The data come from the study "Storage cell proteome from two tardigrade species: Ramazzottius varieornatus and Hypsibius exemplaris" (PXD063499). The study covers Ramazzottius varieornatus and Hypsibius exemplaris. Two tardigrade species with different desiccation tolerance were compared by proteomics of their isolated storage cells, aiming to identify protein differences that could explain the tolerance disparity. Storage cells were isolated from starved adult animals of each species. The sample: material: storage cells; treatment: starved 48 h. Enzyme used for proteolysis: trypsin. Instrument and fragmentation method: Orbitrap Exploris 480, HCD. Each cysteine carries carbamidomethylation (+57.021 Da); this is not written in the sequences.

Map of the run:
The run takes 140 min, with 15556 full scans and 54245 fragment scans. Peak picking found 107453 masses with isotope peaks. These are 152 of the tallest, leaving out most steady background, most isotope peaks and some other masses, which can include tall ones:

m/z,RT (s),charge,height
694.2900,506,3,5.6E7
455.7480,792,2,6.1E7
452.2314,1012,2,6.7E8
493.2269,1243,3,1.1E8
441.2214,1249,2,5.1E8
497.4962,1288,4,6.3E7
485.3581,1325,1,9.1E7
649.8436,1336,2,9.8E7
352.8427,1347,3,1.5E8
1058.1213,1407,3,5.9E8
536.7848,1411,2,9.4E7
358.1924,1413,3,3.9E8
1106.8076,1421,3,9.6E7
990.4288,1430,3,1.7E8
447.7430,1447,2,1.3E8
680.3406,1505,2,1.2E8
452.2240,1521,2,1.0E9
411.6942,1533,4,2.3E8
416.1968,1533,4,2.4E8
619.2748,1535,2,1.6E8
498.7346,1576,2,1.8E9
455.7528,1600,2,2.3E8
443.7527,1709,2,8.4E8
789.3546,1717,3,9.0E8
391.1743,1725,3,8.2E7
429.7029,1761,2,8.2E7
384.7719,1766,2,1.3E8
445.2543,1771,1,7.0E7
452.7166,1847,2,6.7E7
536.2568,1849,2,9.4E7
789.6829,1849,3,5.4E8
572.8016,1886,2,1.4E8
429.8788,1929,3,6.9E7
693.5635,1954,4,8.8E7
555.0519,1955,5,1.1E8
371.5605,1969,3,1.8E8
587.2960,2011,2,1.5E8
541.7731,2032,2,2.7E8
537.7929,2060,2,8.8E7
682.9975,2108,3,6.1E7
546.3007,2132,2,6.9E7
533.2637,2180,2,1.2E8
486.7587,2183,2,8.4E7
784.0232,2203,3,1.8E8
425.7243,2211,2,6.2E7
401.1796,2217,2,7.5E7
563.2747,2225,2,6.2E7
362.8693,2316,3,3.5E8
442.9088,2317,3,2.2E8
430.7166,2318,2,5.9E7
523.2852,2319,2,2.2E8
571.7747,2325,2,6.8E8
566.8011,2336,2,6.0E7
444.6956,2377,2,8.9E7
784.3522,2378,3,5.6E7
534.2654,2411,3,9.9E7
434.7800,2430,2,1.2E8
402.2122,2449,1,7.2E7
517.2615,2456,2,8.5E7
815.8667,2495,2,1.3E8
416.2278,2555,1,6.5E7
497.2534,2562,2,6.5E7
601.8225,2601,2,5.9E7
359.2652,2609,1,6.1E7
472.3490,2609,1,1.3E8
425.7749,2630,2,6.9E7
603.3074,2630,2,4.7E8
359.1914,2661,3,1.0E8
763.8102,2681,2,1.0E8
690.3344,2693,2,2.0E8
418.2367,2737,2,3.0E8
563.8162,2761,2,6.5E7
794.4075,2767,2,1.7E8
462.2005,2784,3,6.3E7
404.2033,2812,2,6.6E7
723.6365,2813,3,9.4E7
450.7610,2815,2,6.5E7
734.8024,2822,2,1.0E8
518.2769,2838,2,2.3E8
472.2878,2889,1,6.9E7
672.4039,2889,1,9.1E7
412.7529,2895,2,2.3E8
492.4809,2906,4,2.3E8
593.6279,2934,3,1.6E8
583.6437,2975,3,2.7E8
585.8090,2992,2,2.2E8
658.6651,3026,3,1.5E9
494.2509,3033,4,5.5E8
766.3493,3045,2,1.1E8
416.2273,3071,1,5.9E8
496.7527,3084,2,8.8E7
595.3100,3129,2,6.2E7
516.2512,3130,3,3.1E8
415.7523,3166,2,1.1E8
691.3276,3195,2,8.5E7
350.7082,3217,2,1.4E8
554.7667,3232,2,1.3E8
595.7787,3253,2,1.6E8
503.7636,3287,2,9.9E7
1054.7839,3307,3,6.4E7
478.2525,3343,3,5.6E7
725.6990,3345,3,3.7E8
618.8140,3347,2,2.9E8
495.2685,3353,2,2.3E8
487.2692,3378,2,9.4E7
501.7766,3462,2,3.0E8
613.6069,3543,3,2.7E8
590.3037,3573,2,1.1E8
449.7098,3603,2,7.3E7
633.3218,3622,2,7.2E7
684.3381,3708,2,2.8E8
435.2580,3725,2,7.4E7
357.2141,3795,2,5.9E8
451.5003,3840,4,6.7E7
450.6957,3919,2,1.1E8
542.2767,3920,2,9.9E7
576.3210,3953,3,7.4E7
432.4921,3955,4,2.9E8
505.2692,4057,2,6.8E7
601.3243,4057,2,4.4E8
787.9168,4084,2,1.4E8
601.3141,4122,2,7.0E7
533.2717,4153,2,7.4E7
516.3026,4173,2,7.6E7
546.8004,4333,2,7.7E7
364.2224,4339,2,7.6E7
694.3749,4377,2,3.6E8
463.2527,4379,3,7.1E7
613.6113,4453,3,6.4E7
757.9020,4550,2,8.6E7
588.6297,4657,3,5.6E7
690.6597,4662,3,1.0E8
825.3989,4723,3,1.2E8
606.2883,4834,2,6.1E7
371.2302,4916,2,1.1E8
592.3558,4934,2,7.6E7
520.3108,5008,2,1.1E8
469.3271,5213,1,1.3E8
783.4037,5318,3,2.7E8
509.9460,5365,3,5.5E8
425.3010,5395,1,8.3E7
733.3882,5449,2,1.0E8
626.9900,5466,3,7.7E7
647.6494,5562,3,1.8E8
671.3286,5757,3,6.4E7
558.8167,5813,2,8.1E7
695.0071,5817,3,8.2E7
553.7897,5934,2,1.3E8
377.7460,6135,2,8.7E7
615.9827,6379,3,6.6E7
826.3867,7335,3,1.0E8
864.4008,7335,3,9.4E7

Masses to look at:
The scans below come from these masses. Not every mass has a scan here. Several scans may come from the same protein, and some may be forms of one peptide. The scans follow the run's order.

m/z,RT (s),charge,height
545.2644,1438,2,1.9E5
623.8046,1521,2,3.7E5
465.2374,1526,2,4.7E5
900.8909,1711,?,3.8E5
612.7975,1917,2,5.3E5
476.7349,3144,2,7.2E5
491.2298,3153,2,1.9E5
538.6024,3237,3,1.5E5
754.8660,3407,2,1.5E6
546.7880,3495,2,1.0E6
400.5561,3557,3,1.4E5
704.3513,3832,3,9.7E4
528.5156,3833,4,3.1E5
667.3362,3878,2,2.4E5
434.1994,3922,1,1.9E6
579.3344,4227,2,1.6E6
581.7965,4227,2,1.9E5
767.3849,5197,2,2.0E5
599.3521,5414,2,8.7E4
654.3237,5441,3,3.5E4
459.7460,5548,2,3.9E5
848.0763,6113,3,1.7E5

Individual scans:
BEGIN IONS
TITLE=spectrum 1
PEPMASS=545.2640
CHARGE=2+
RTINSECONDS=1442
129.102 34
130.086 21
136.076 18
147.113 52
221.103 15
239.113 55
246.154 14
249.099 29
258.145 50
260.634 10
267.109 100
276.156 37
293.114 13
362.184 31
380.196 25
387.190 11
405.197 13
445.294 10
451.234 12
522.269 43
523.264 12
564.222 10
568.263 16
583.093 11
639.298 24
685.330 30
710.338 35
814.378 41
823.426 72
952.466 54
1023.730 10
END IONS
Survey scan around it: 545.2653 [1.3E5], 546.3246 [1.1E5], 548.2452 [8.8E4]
Proposed sequence: HEIAAYEEK
Conf.: 99%
Source protein: Ubiquitin carboxyl-terminal hydrolase (RvY_08978-1, A0A1D1VCC8)
Fragment assignments: [(129.102, "y1-H2O"), (130.086, "y1-NH3"), (136.076, "immonium Y"), (147.113, "y1"), (239.113, "a2"), (249.099, "b2-H2O"), (258.145, "y2-H2O"), (267.109, "b2"), (276.156, "y2"), (293.114, "int YE"), (362.184, "b3-H2O"), (380.196, "b3"), (387.190, "y3-H2O"), (405.197, "y3"), (451.234, "b4"), (522.269, "b5"), (568.263, "y4"), (639.298, "y5"), (685.330, "b6"), (710.338, "y6"), (814.378, "b7"), (823.426, "y7"), (952.466, "y8")]

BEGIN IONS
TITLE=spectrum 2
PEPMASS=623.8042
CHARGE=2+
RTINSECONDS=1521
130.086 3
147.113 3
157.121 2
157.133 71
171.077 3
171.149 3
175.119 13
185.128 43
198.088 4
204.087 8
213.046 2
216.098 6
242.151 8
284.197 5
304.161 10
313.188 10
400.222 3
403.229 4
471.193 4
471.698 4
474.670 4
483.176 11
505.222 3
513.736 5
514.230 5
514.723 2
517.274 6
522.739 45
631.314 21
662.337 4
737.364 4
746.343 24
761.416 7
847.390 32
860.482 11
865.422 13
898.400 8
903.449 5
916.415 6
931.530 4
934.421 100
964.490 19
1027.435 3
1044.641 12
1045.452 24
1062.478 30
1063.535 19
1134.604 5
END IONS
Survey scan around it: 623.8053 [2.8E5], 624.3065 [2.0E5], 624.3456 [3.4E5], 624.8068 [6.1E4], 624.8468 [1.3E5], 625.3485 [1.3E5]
Proposed sequence: ALQSTDNNVER
Conf.: 99%
Source protein: Ubiquitin carboxyl-terminal hydrolase (RvY_08978-1, A0A1D1VCC8)
Fragment assignments: [(157.133, "a2"), (175.119, "y1"), (185.128, "b2"), (198.088, "int QS-H2O"), (216.098, "int QS"), (242.151, "int LQ"), (304.161, "y2"), (313.188, "b3"), (400.222, "b4"), (403.229, "y3"), (517.274, "y4"), (522.739, "y9-H2O 2+"), (631.314, "y5"), (746.343, "y6"), (847.390, "y7"), (916.415, "y8-H2O"), (934.421, "y8"), (1045.452, "y9-NH3"), (1062.478, "y9")]

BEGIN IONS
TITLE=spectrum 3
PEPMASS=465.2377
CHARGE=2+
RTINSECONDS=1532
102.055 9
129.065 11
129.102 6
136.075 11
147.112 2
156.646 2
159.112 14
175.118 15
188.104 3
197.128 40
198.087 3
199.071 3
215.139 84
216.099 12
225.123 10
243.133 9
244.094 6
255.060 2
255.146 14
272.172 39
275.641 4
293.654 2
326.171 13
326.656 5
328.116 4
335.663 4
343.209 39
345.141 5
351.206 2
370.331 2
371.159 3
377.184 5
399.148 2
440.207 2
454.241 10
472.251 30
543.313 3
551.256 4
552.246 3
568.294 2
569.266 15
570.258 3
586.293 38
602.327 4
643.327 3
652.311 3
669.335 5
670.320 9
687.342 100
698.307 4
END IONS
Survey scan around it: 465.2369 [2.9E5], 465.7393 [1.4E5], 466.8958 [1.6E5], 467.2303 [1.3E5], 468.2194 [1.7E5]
Proposed sequence: EITNEAPR
Conf.: 98%
Source protein: Ras-related protein Rab-25 (RvY_17040-1, A0A1D1W0R7)
Fragment assignments: [(102.055, "a1"), (175.118, "y1"), (188.104, "int TN-CO"), (198.087, "int TN-H2O"), (215.139, "a2"), (216.099, "int TN"), (225.123, "b2-H2O"), (243.133, "b2"), (244.094, "int NE"), (255.146, "y2-NH3"), (272.172, "y2"), (293.654, "y5 2+"), (326.171, "b3-H2O"), (335.663, "y6-NH3 2+"), (343.209, "y3"), (345.141, "int TNE"), (454.241, "y4-H2O"), (472.251, "y4"), (586.293, "y5"), (669.335, "y6-H2O"), (670.320, "y6-NH3"), (687.342, "y6")]

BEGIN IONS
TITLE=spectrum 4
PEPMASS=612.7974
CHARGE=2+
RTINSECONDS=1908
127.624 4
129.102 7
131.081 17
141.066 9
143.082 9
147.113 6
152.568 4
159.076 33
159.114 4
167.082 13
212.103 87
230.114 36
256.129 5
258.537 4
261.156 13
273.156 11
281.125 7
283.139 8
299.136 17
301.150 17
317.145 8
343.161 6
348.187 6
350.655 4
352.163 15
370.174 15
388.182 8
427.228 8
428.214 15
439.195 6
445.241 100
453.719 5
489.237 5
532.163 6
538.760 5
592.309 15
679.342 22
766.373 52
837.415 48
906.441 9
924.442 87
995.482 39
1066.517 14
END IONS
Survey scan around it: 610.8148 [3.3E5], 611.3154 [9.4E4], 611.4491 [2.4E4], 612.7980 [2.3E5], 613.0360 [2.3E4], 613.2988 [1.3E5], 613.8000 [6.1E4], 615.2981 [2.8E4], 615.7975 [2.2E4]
Proposed sequence: ASAASASSFPSNK
Conf.: 99%
Source protein: Protein quiver (RvY_17106-1, A0A1D1W725)
Fragment assignments: [(129.102, "y1-H2O"), (131.081, "a2"), (141.066, "b2-H2O"), (143.082, "int AA"), (147.113, "y1"), (159.076, "b2"), (212.103, "b3-H2O"), (230.114, "b3"), (261.156, "y2"), (273.156, "a4"), (281.125, "int PSN-H2O"), (283.139, "b4-H2O"), (299.136, "int PSN"), (301.150, "b4"), (317.145, "int SAAS"), (348.187, "y3"), (370.174, "b5-H2O"), (388.182, "b5"), (427.228, "y4-H2O"), (428.214, "y4-NH3"), (445.241, "y4"), (453.719, "y9-H2O 2+"), (489.237, "y10-H2O 2+"), (592.309, "y5"), (679.342, "y6"), (766.373, "y7"), (837.415, "y8"), (924.442, "y9"), (995.482, "y10"), (1066.517, "y11")]

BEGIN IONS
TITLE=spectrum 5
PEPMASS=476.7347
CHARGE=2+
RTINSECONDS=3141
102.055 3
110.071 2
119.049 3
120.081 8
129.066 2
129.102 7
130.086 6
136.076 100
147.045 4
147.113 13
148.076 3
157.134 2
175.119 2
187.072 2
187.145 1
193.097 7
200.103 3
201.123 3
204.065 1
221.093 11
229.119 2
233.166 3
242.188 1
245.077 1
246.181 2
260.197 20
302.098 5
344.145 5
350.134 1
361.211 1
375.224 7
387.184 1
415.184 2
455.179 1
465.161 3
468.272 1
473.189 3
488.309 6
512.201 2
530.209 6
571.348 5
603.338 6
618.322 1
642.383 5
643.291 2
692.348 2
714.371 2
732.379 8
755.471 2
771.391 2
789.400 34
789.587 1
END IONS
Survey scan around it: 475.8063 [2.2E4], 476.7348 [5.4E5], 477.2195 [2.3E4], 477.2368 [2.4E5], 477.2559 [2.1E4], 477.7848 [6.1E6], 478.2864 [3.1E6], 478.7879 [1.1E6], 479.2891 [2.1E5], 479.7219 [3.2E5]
Proposed sequence: YGEDIDIK
Conf.: 99%
Source protein: Protein quiver (RvY_17106-1, A0A1D1W725)
Fragment assignments: [(102.055, "immonium E"), (129.102, "y1-H2O"), (130.086, "y1-NH3"), (136.076, "immonium Y"), (147.113, "y1"), (187.072, "int GE"), (193.097, "a2"), (201.123, "int DI-CO"), (221.093, "b2"), (229.119, "int DI"), (242.188, "y2-H2O"), (245.077, "int ED"), (260.197, "y2"), (302.098, "int GED"), (344.145, "int DID"), (350.134, "b3"), (375.224, "y3"), (415.184, "int GEDI"), (465.161, "b4"), (473.189, "int EDID"), (488.309, "y4"), (603.338, "y5"), (714.371, "y6-H2O"), (732.379, "y6"), (771.391, "y7-H2O"), (789.400, "y7")]

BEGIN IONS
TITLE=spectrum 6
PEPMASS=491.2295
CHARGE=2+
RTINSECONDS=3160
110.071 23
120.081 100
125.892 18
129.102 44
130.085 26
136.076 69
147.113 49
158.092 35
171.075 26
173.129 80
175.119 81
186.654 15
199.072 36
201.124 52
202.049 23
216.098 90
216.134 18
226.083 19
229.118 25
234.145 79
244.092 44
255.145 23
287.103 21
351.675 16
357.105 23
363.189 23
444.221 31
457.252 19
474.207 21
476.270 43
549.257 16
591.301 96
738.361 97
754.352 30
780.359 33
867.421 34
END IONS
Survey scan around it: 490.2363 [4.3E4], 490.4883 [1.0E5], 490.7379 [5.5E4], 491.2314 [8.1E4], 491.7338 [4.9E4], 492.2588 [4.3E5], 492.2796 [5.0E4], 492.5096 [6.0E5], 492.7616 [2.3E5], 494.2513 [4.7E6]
Proposed sequence: NEFDLESK
Conf.: 99%
Source protein: Ras-related protein Rab-25 (RvY_17040-1, A0A1D1W0R7)
Fragment assignments: [(120.081, "immonium F"), (129.102, "y1-H2O"), (130.085, "y1-NH3"), (147.113, "y1"), (201.124, "int DL-CO"), (216.098, "a2"), (216.134, "y2-H2O"), (226.083, "b2-H2O"), (229.118, "int DL"), (234.145, "y2"), (244.092, "b2"), (363.189, "y3"), (476.270, "y4"), (591.301, "y5"), (738.361, "y6"), (867.421, "y7")]

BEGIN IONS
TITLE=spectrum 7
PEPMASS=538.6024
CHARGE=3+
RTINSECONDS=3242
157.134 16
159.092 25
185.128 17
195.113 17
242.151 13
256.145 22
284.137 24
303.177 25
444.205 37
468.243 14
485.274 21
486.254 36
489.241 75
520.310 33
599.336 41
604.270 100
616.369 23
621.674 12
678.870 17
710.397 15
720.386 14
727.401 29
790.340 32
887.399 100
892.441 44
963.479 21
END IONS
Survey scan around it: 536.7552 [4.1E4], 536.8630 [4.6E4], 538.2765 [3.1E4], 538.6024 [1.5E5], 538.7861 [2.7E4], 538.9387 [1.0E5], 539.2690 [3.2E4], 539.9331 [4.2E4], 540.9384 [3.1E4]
Proposed sequence: KVEELQPWDGEQR
Conf.: 99%
Source protein: Ubiquitin carboxyl-terminal hydrolase (RvY_08978-1, A0A1D1VCC8)
Fragment assignments: [(159.092, "immonium W"), (242.151, "int LQ"), (256.145, "int PW-CO"), (284.137, "int PW"), (303.177, "y2"), (444.205, "y7 2+"), (468.243, "b4-H2O"), (486.254, "b4"), (489.241, "y4"), (599.336, "b5"), (604.270, "y5"), (727.401, "b6"), (790.340, "y6"), (887.399, "y7")]

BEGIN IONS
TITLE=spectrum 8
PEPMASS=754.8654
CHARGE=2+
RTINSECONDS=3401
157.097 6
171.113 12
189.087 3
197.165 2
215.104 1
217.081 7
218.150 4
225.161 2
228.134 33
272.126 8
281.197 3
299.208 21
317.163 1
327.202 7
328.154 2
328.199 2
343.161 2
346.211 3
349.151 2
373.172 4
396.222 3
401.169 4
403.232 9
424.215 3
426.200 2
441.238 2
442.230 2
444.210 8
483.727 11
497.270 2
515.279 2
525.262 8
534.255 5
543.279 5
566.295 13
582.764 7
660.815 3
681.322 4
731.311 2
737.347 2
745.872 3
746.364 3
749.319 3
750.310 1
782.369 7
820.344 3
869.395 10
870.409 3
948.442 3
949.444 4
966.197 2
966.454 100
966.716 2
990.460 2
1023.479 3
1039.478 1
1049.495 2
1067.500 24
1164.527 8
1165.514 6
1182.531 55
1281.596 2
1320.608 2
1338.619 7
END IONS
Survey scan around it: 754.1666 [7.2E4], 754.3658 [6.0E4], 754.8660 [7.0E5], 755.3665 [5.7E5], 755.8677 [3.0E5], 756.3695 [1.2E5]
Proposed sequence: GLGVDTPSTDYGQAK
Conf.: 99%
Source protein: Cyclase (RvY_15497-1, A0A1D1W345)
Fragment assignments: [(157.097, "int GV"), (171.113, "b2"), (189.087, "int ST"), (215.104, "int VD"), (217.081, "int DT"), (218.150, "y2"), (228.134, "b3"), (272.126, "int GVD"), (299.208, "a4"), (327.202, "b4"), (328.199, "y3-H2O"), (346.211, "y3"), (349.151, "int YGQ"), (373.172, "int GVDT"), (401.169, "int DTPS"), (403.232, "y4"), (426.200, "y8-H2O 2+"), (442.230, "b5"), (483.727, "y9 2+"), (534.255, "y10 2+"), (543.279, "b6"), (566.295, "y5"), (582.764, "y11-H2O 2+"), (681.322, "y6"), (782.369, "y7"), (869.395, "y8"), (948.442, "y9-H2O"), (966.454, "y9"), (1049.495, "y10-H2O"), (1067.500, "y10"), (1164.527, "y11-H2O"), (1182.531, "y11"), (1281.596, "y12"), (1320.608, "y13-H2O"), (1338.619, "y13")]

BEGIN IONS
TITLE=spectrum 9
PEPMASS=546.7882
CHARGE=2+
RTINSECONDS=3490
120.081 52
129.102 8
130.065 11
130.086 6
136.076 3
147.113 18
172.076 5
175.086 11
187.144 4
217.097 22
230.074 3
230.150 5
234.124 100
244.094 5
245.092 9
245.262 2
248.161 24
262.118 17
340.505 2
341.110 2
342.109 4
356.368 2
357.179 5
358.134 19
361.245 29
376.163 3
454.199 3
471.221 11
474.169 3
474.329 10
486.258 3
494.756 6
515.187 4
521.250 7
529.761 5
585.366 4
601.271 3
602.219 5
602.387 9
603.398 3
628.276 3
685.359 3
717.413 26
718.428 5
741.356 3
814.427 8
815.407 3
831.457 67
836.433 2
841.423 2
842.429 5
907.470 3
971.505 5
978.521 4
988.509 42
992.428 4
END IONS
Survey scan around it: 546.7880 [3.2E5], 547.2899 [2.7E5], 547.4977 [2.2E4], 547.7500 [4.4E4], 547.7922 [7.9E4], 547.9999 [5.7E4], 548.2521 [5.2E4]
Proposed sequence: NFNDQILTK
Conf.: 99%
Source protein: Uncharacterized protein (RvY_02629-1, A0A1D1UR66)
Fragment assignments: [(120.081, "immonium F"), (129.102, "y1-H2O"), (130.086, "y1-NH3"), (147.113, "y1"), (230.150, "y2-H2O"), (234.124, "a2"), (244.094, "int DQ"), (245.092, "b2-NH3"), (248.161, "y2"), (262.118, "b2"), (357.179, "int DQI"), (358.134, "int NDQ"), (361.245, "y3"), (376.163, "b3"), (471.221, "int NDQI"), (474.329, "y4"), (585.366, "y5-NH3"), (602.219, "b5-NH3"), (602.387, "y5"), (717.413, "y6"), (814.427, "y7-NH3"), (831.457, "y7"), (978.521, "y8")]

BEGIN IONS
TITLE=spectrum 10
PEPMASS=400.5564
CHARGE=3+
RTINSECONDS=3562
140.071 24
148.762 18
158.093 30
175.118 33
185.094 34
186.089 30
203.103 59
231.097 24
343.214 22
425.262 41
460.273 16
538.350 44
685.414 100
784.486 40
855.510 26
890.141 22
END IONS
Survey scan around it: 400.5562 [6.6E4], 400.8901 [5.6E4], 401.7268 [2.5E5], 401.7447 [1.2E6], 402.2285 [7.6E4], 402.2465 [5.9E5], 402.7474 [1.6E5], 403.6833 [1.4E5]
Proposed sequence: TENAVFLHIR
Conf.: 99%
Source protein: Ubiquitin carboxyl-terminal hydrolase (RvY_08978-1, A0A1D1VCC8)
Fragment assignments: [(158.093, "y1-NH3"), (175.118, "y1"), (186.089, "int NA"), (203.103, "a2"), (231.097, "b2"), (343.214, "y5 2+"), (425.262, "y3"), (538.350, "y4"), (685.414, "y5"), (784.486, "y6"), (855.510, "y7")]

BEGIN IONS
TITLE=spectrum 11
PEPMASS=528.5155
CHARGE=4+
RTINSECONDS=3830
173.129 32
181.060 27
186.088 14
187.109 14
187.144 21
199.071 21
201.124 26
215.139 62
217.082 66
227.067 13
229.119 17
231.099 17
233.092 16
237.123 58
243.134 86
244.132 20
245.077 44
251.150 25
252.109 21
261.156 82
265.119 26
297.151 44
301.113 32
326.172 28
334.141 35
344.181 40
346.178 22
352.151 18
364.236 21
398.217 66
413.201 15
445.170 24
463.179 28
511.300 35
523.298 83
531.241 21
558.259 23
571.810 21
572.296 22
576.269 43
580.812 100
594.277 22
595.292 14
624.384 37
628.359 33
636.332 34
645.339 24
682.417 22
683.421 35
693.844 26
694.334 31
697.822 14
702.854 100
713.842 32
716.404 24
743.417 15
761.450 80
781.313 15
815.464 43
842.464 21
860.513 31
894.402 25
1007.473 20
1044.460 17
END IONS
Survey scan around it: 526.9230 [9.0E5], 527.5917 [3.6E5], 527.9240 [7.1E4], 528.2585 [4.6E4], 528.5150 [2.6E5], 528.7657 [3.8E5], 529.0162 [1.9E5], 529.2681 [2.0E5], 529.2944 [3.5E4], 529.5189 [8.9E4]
Proposed sequence: IETYSIDEDGQVHLLHNK
Conf.: 99%
Source protein: Asparagine synthetase [glutamine-hydrolyzing] (RvY_05686, A0A1D1V4V6)
Fragment assignments: [(173.129, "int SI-CO"), (186.088, "int GQ"), (201.124, "int SI"), (215.139, "a2"), (217.082, "int DE-CO"), (227.067, "int DE-H2O"), (229.119, "int ID"), (231.099, "int ET"), (237.123, "int TY-CO"), (243.134, "b2"), (244.132, "y2-NH3"), (245.077, "int DE"), (251.150, "int HL"), (252.109, "int HN"), (261.156, "y2"), (265.119, "int TY"), (301.113, "int DGQ"), (326.172, "b3-H2O"), (334.141, "int TYS-H2O"), (344.181, "b3"), (352.151, "int TYS"), (364.236, "int HLL"), (398.217, "y3"), (511.300, "y4"), (523.298, "y9 2+"), (571.810, "y10-H2O 2+"), (572.296, "y10-NH3 2+"), (576.269, "b5-H2O"), (580.812, "y10 2+"), (594.277, "b5"), (624.384, "y5"), (636.332, "y11-H2O 2+"), (645.339, "y11 2+"), (693.844, "y12-H2O 2+"), (694.334, "y12-NH3 2+"), (702.854, "y12 2+"), (761.450, "y6"), (860.513, "y7")]

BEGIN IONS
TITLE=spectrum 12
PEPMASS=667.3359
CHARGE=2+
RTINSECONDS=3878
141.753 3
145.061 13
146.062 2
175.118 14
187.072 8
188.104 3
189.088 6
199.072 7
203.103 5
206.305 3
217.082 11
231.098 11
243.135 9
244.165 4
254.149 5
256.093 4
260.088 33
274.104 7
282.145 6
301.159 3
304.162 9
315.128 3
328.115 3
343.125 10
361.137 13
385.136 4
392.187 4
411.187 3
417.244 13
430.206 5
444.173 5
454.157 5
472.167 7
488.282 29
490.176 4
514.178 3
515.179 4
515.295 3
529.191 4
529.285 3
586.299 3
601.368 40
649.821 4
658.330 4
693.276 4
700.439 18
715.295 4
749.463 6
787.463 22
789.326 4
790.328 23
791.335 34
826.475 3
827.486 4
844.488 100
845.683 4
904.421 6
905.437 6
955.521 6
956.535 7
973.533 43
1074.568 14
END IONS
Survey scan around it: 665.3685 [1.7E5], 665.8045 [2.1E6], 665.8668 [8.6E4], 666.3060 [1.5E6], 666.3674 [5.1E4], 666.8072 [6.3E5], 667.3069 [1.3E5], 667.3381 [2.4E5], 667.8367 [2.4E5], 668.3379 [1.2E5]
Proposed sequence: SGDTEGSVLALER
Conf.: 99%
Source protein: Ubiquitin carboxyl-terminal hydrolase (RvY_08978-1, A0A1D1VCC8)
Fragment assignments: [(145.061, "b2"), (146.062, "b2 isotope"), (175.118, "y1"), (187.072, "int EG"), (189.088, "int DT-CO"), (199.072, "int DT-H2O"), (203.103, "int TE-CO"), (217.082, "int DT"), (231.098, "int TE"), (243.135, "int LE"), (256.093, "int GDT-H2O"), (260.088, "b3"), (274.104, "int GDT"), (304.162, "y2"), (343.125, "b4-H2O"), (361.137, "b4"), (417.244, "y3"), (472.167, "b5-H2O"), (488.282, "y4"), (490.176, "b5"), (529.191, "b6-H2O"), (529.285, "y10-NH3 2+"), (586.299, "y11-H2O 2+"), (601.368, "y5"), (658.330, "prec-H2O 2+"), (700.439, "y6"), (715.295, "b8-H2O"), (787.463, "y7"), (826.475, "y8-H2O"), (844.488, "y8"), (955.521, "y9-H2O"), (973.533, "y9"), (1074.568, "y10")]

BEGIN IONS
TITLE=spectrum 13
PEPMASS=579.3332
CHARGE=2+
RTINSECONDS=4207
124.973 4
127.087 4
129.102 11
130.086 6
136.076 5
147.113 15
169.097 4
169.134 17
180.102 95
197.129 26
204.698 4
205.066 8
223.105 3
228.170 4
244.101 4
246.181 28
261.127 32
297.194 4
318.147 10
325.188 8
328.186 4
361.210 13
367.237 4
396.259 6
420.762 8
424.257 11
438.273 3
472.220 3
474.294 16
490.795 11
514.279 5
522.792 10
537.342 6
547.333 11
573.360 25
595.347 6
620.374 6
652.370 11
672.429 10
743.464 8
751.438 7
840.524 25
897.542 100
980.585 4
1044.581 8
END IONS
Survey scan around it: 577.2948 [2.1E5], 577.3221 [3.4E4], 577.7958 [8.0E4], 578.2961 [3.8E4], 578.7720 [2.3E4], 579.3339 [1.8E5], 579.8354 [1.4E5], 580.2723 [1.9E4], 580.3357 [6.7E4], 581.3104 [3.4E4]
Proposed sequence: LM[Oxidation]GPAVVIDVK
Conf.: 99%
Source protein: Cyclase (RvY_15497-1, A0A1D1W345)
Fragment assignments: [(129.102, "y1-H2O"), (130.086, "y1-NH3"), (147.113, "y1"), (169.097, "int PA"), (197.129, "b2-CH4SO"), (205.066, "int M[Oxidation]G"), (228.170, "y2-H2O"), (246.181, "y2"), (261.127, "b2"), (318.147, "b3"), (325.188, "int GPAV"), (328.186, "int VID"), (361.210, "y3"), (367.237, "int PAVV"), (420.762, "y8 2+"), (474.294, "y4"), (490.795, "y10-CH4SO 2+"), (514.279, "y10-NH3 2+"), (522.792, "y10 2+"), (547.333, "prec-CH4SO 2+"), (573.360, "y5"), (595.347, "int PAVVID"), (620.374, "b7-CH4SO"), (672.429, "y6"), (743.464, "y7"), (840.524, "y8"), (897.542, "y9"), (1044.581, "y10")]

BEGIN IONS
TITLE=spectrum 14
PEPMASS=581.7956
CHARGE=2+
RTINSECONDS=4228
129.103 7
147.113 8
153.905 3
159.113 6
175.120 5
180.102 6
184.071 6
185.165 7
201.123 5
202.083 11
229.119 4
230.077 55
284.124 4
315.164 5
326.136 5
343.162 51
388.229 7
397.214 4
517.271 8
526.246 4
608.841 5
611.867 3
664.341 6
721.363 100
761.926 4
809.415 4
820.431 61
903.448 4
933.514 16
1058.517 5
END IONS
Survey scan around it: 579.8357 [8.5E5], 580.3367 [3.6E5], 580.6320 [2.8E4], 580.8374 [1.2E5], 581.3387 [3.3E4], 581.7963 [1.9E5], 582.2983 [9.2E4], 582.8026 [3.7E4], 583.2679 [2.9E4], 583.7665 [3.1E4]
Proposed sequence: NDLVGFENVR
Conf.: 99%
Source protein: Cyclase (RvY_15497-1, A0A1D1W345)
Fragment assignments: [(175.120, "y1"), (201.123, "int DL-CO"), (202.083, "a2"), (229.119, "int DL"), (230.077, "b2"), (315.164, "a3"), (326.136, "b3-NH3"), (343.162, "b3"), (388.229, "y3"), (517.271, "y4"), (664.341, "y5"), (721.363, "y6"), (820.431, "y7"), (933.514, "y8")]

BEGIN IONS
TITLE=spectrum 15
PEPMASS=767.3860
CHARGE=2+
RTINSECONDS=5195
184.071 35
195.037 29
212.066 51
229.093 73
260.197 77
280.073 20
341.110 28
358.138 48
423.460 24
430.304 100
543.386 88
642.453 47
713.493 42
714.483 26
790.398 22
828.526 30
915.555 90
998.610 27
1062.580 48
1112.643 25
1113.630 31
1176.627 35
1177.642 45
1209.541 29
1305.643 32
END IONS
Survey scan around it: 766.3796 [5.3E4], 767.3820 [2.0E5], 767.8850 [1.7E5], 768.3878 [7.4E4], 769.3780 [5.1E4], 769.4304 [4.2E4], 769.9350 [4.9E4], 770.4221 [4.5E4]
Proposed sequence: NNENM[Oxidation]SDAVLGLLK
Conf.: 99%
Source protein: Late endosomal/lysosomal adaptor and MAPK and MTOR activator 4 (RvY_00575-1, A0A1D1UKH9)
Fragment assignments: [(212.066, "b2-NH3"), (229.093, "b2"), (260.197, "y2"), (341.110, "b3-NH3"), (358.138, "b3"), (430.304, "y4"), (543.386, "y5"), (642.453, "y6"), (713.493, "y7"), (828.526, "y8"), (915.555, "y9"), (1062.580, "y10"), (1176.627, "y11")]

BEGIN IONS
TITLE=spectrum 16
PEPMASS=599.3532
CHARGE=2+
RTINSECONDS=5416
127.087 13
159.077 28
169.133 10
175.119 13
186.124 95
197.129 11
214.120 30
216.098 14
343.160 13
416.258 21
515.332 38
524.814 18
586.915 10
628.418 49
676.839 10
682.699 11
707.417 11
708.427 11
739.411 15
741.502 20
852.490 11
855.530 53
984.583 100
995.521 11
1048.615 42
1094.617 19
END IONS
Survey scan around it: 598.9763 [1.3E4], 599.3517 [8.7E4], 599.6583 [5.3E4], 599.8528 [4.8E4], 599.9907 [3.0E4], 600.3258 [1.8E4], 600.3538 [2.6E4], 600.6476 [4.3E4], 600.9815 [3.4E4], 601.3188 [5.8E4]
Proposed sequence: NVENLLVAAVR
Conf.: 99%
Source protein: Asparagine synthetase [glutamine-hydrolyzing] (RvY_05686, A0A1D1V4V6)
Fragment assignments: [(175.119, "y1"), (186.124, "a2"), (214.120, "b2"), (343.160, "b3"), (416.258, "y4"), (515.332, "y5"), (628.418, "y6"), (741.502, "y7"), (855.530, "y8"), (984.583, "y9")]

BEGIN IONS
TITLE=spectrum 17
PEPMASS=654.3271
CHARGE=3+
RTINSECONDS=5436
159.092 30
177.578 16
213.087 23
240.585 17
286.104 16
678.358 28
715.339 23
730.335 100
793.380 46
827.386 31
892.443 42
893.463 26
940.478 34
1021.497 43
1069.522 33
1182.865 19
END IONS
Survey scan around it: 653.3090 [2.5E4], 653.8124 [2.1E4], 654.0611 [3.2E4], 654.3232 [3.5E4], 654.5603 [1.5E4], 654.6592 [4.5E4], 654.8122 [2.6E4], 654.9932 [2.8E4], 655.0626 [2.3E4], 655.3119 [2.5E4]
Proposed sequence: RIETDDPLEVDENFLR
Conf.: 90%
Source protein: Twinfilin (RvY_05211-1, A0A1D1UXX4)
Fragment assignments: [(213.087, "int DP"), (678.358, "y5"), (730.335, "b6"), (793.380, "y6"), (827.386, "b7"), (892.443, "y7"), (940.478, "b8"), (1021.497, "y8"), (1069.522, "b9")]

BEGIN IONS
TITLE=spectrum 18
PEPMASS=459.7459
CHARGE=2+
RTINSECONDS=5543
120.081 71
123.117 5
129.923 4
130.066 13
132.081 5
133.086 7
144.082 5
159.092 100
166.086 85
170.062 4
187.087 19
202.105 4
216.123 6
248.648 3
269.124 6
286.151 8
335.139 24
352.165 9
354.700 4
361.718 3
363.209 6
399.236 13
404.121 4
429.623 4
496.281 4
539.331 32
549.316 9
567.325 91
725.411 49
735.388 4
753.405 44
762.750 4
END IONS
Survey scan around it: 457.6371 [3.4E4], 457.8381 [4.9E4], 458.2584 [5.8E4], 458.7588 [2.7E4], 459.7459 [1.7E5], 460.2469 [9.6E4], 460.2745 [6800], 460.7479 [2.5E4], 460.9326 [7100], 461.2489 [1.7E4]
Proposed sequence: ERLPAWF
Conf.: 98%
Source protein: Uncharacterized protein (RvY_02629-1, A0A1D1UR66)
Fragment assignments: [(120.081, "immonium F"), (159.092, "immonium W"), (166.086, "y1"), (248.648, "b4 2+"), (269.124, "b2-NH3"), (286.151, "b2"), (352.165, "y2"), (399.236, "b3"), (539.331, "a5"), (549.316, "b5-H2O"), (567.325, "b5"), (725.411, "a6"), (735.388, "b6-H2O"), (753.405, "b6")]

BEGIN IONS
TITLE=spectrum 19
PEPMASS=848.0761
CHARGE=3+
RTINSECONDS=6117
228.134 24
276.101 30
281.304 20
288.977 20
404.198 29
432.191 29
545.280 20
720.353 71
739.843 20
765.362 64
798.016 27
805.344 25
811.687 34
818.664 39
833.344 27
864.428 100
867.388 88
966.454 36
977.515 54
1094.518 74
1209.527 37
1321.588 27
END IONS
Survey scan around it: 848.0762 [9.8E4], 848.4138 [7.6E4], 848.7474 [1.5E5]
Proposed sequence: M[Oxidation]QGVLGYVILNEDGAVM[Oxidation]NSSGDLK
Conf.: 90%
Source protein: Late endosomal/lysosomal adaptor and MAPK and MTOR activator 4 (RvY_00575-1, A0A1D1UKH9)
Fragment assignments: [(228.134, "int LN"), (276.101, "b2"), (404.198, "a4"), (432.191, "b4"), (545.280, "b5"), (720.353, "y7"), (765.362, "b7"), (864.428, "b8"), (867.388, "y8"), (966.454, "y9"), (977.515, "b9"), (1094.518, "y11")]

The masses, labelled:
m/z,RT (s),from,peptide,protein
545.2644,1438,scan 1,HEIAAYEEK,Ubiquitin carboxyl-terminal hydrolase (A0A1D1VCC8)
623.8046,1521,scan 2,ALQSTDNNVER,Ubiquitin carboxyl-terminal hydrolase (A0A1D1VCC8)
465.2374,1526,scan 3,EITNEAPR,Ras-related protein Rab-25 (A0A1D1W0R7)
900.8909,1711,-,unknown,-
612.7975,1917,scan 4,ASAASASSFPSNK,Protein quiver (A0A1D1W725)
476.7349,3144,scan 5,YGEDIDIK,Protein quiver (A0A1D1W725)
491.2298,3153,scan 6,NEFDLESK,Ras-related protein Rab-25 (A0A1D1W0R7)
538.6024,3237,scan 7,KVEELQPWDGEQR,Ubiquitin carboxyl-terminal hydrolase (A0A1D1VCC8)
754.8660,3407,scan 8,GLGVDTPSTDYGQAK,Cyclase (A0A1D1W345)
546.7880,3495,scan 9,NFNDQILTK,Uncharacterized protein (A0A1D1UR66)
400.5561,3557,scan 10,TENAVFLHIR,Ubiquitin carboxyl-terminal hydrolase (A0A1D1VCC8)
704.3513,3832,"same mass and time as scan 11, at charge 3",IETYSIDEDGQVHLLHNK,Asparagine synthetase [glutamine-hydrolyzing] (A0A1D1V4V6)
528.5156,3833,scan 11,IETYSIDEDGQVHLLHNK,Asparagine synthetase [glutamine-hydrolyzing] (A0A1D1V4V6)
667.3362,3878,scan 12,SGDTEGSVLALER,Ubiquitin carboxyl-terminal hydrolase (A0A1D1VCC8)
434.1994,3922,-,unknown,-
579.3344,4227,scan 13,LM[Oxidation]GPAVVIDVK,Cyclase (A0A1D1W345)
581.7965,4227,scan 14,NDLVGFENVR,Cyclase (A0A1D1W345)
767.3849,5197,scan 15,NNENM[Oxidation]SDAVLGLLK,Late endosomal/lysosomal adaptor and MAPK and MTOR activator 4 (A0A1D1UKH9)
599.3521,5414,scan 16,NVENLLVAAVR,Asparagine synthetase [glutamine-hydrolyzing] (A0A1D1V4V6)
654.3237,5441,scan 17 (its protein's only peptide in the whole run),RIETDDPLEVDENFLR,Twinfilin (A0A1D1UXX4) (rests on one peptide)
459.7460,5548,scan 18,ERLPAWF,Uncharacterized protein (A0A1D1UR66)
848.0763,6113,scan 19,M[Oxidation]QGVLGYVILNEDGAVM[Oxidation]NSSGDLK,Late endosomal/lysosomal adaptor and MAPK and MTOR activator 4 (A0A1D1UKH9)

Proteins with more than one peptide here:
- Scans 1, 2, 7, 10 and 12: 5 peptides of Ubiquitin carboxyl-terminal hydrolase (RvY_08978-1, A0A1D1VCC8). These scans cover residues 6-18, 72-81, 161-173, 498-506 and 713-723 of its 821 residues.
- Scans 3 and 6: 2 peptides of Ras-related protein Rab-25 (RvY_17040-1, A0A1D1W0R7). These scans cover residues 38-45 and 184-191 of its 219 residues.
- Scans 4 and 5: 2 peptides of Protein quiver (RvY_17106-1, A0A1D1W725). These scans cover residues 172-184 and 340-347 of its 370 residues.
- Scans 8, 13 and 14: 3 peptides of Cyclase (RvY_15497-1, A0A1D1W345). These scans cover residues 107-117, 198-212 and 223-232 of its 266 residues.
- Scans 9 and 18: 2 peptides of Uncharacterized protein (RvY_02629-1, A0A1D1UR66). These scans cover residues 69-77 and 85-91 of its 102 residues.
- Scans 11 and 16: 2 peptides of Asparagine synthetase [glutamine-hydrolyzing] (RvY_05686, A0A1D1V4V6). These scans cover residues 188-205 and 230-240 of its 569 residues.
- Scans 15 and 19: 2 peptides of Late endosomal/lysosomal adaptor and MAPK and MTOR activator 4 (RvY_00575-1, A0A1D1UKH9). These scans cover residues 11-48 of its 100 residues.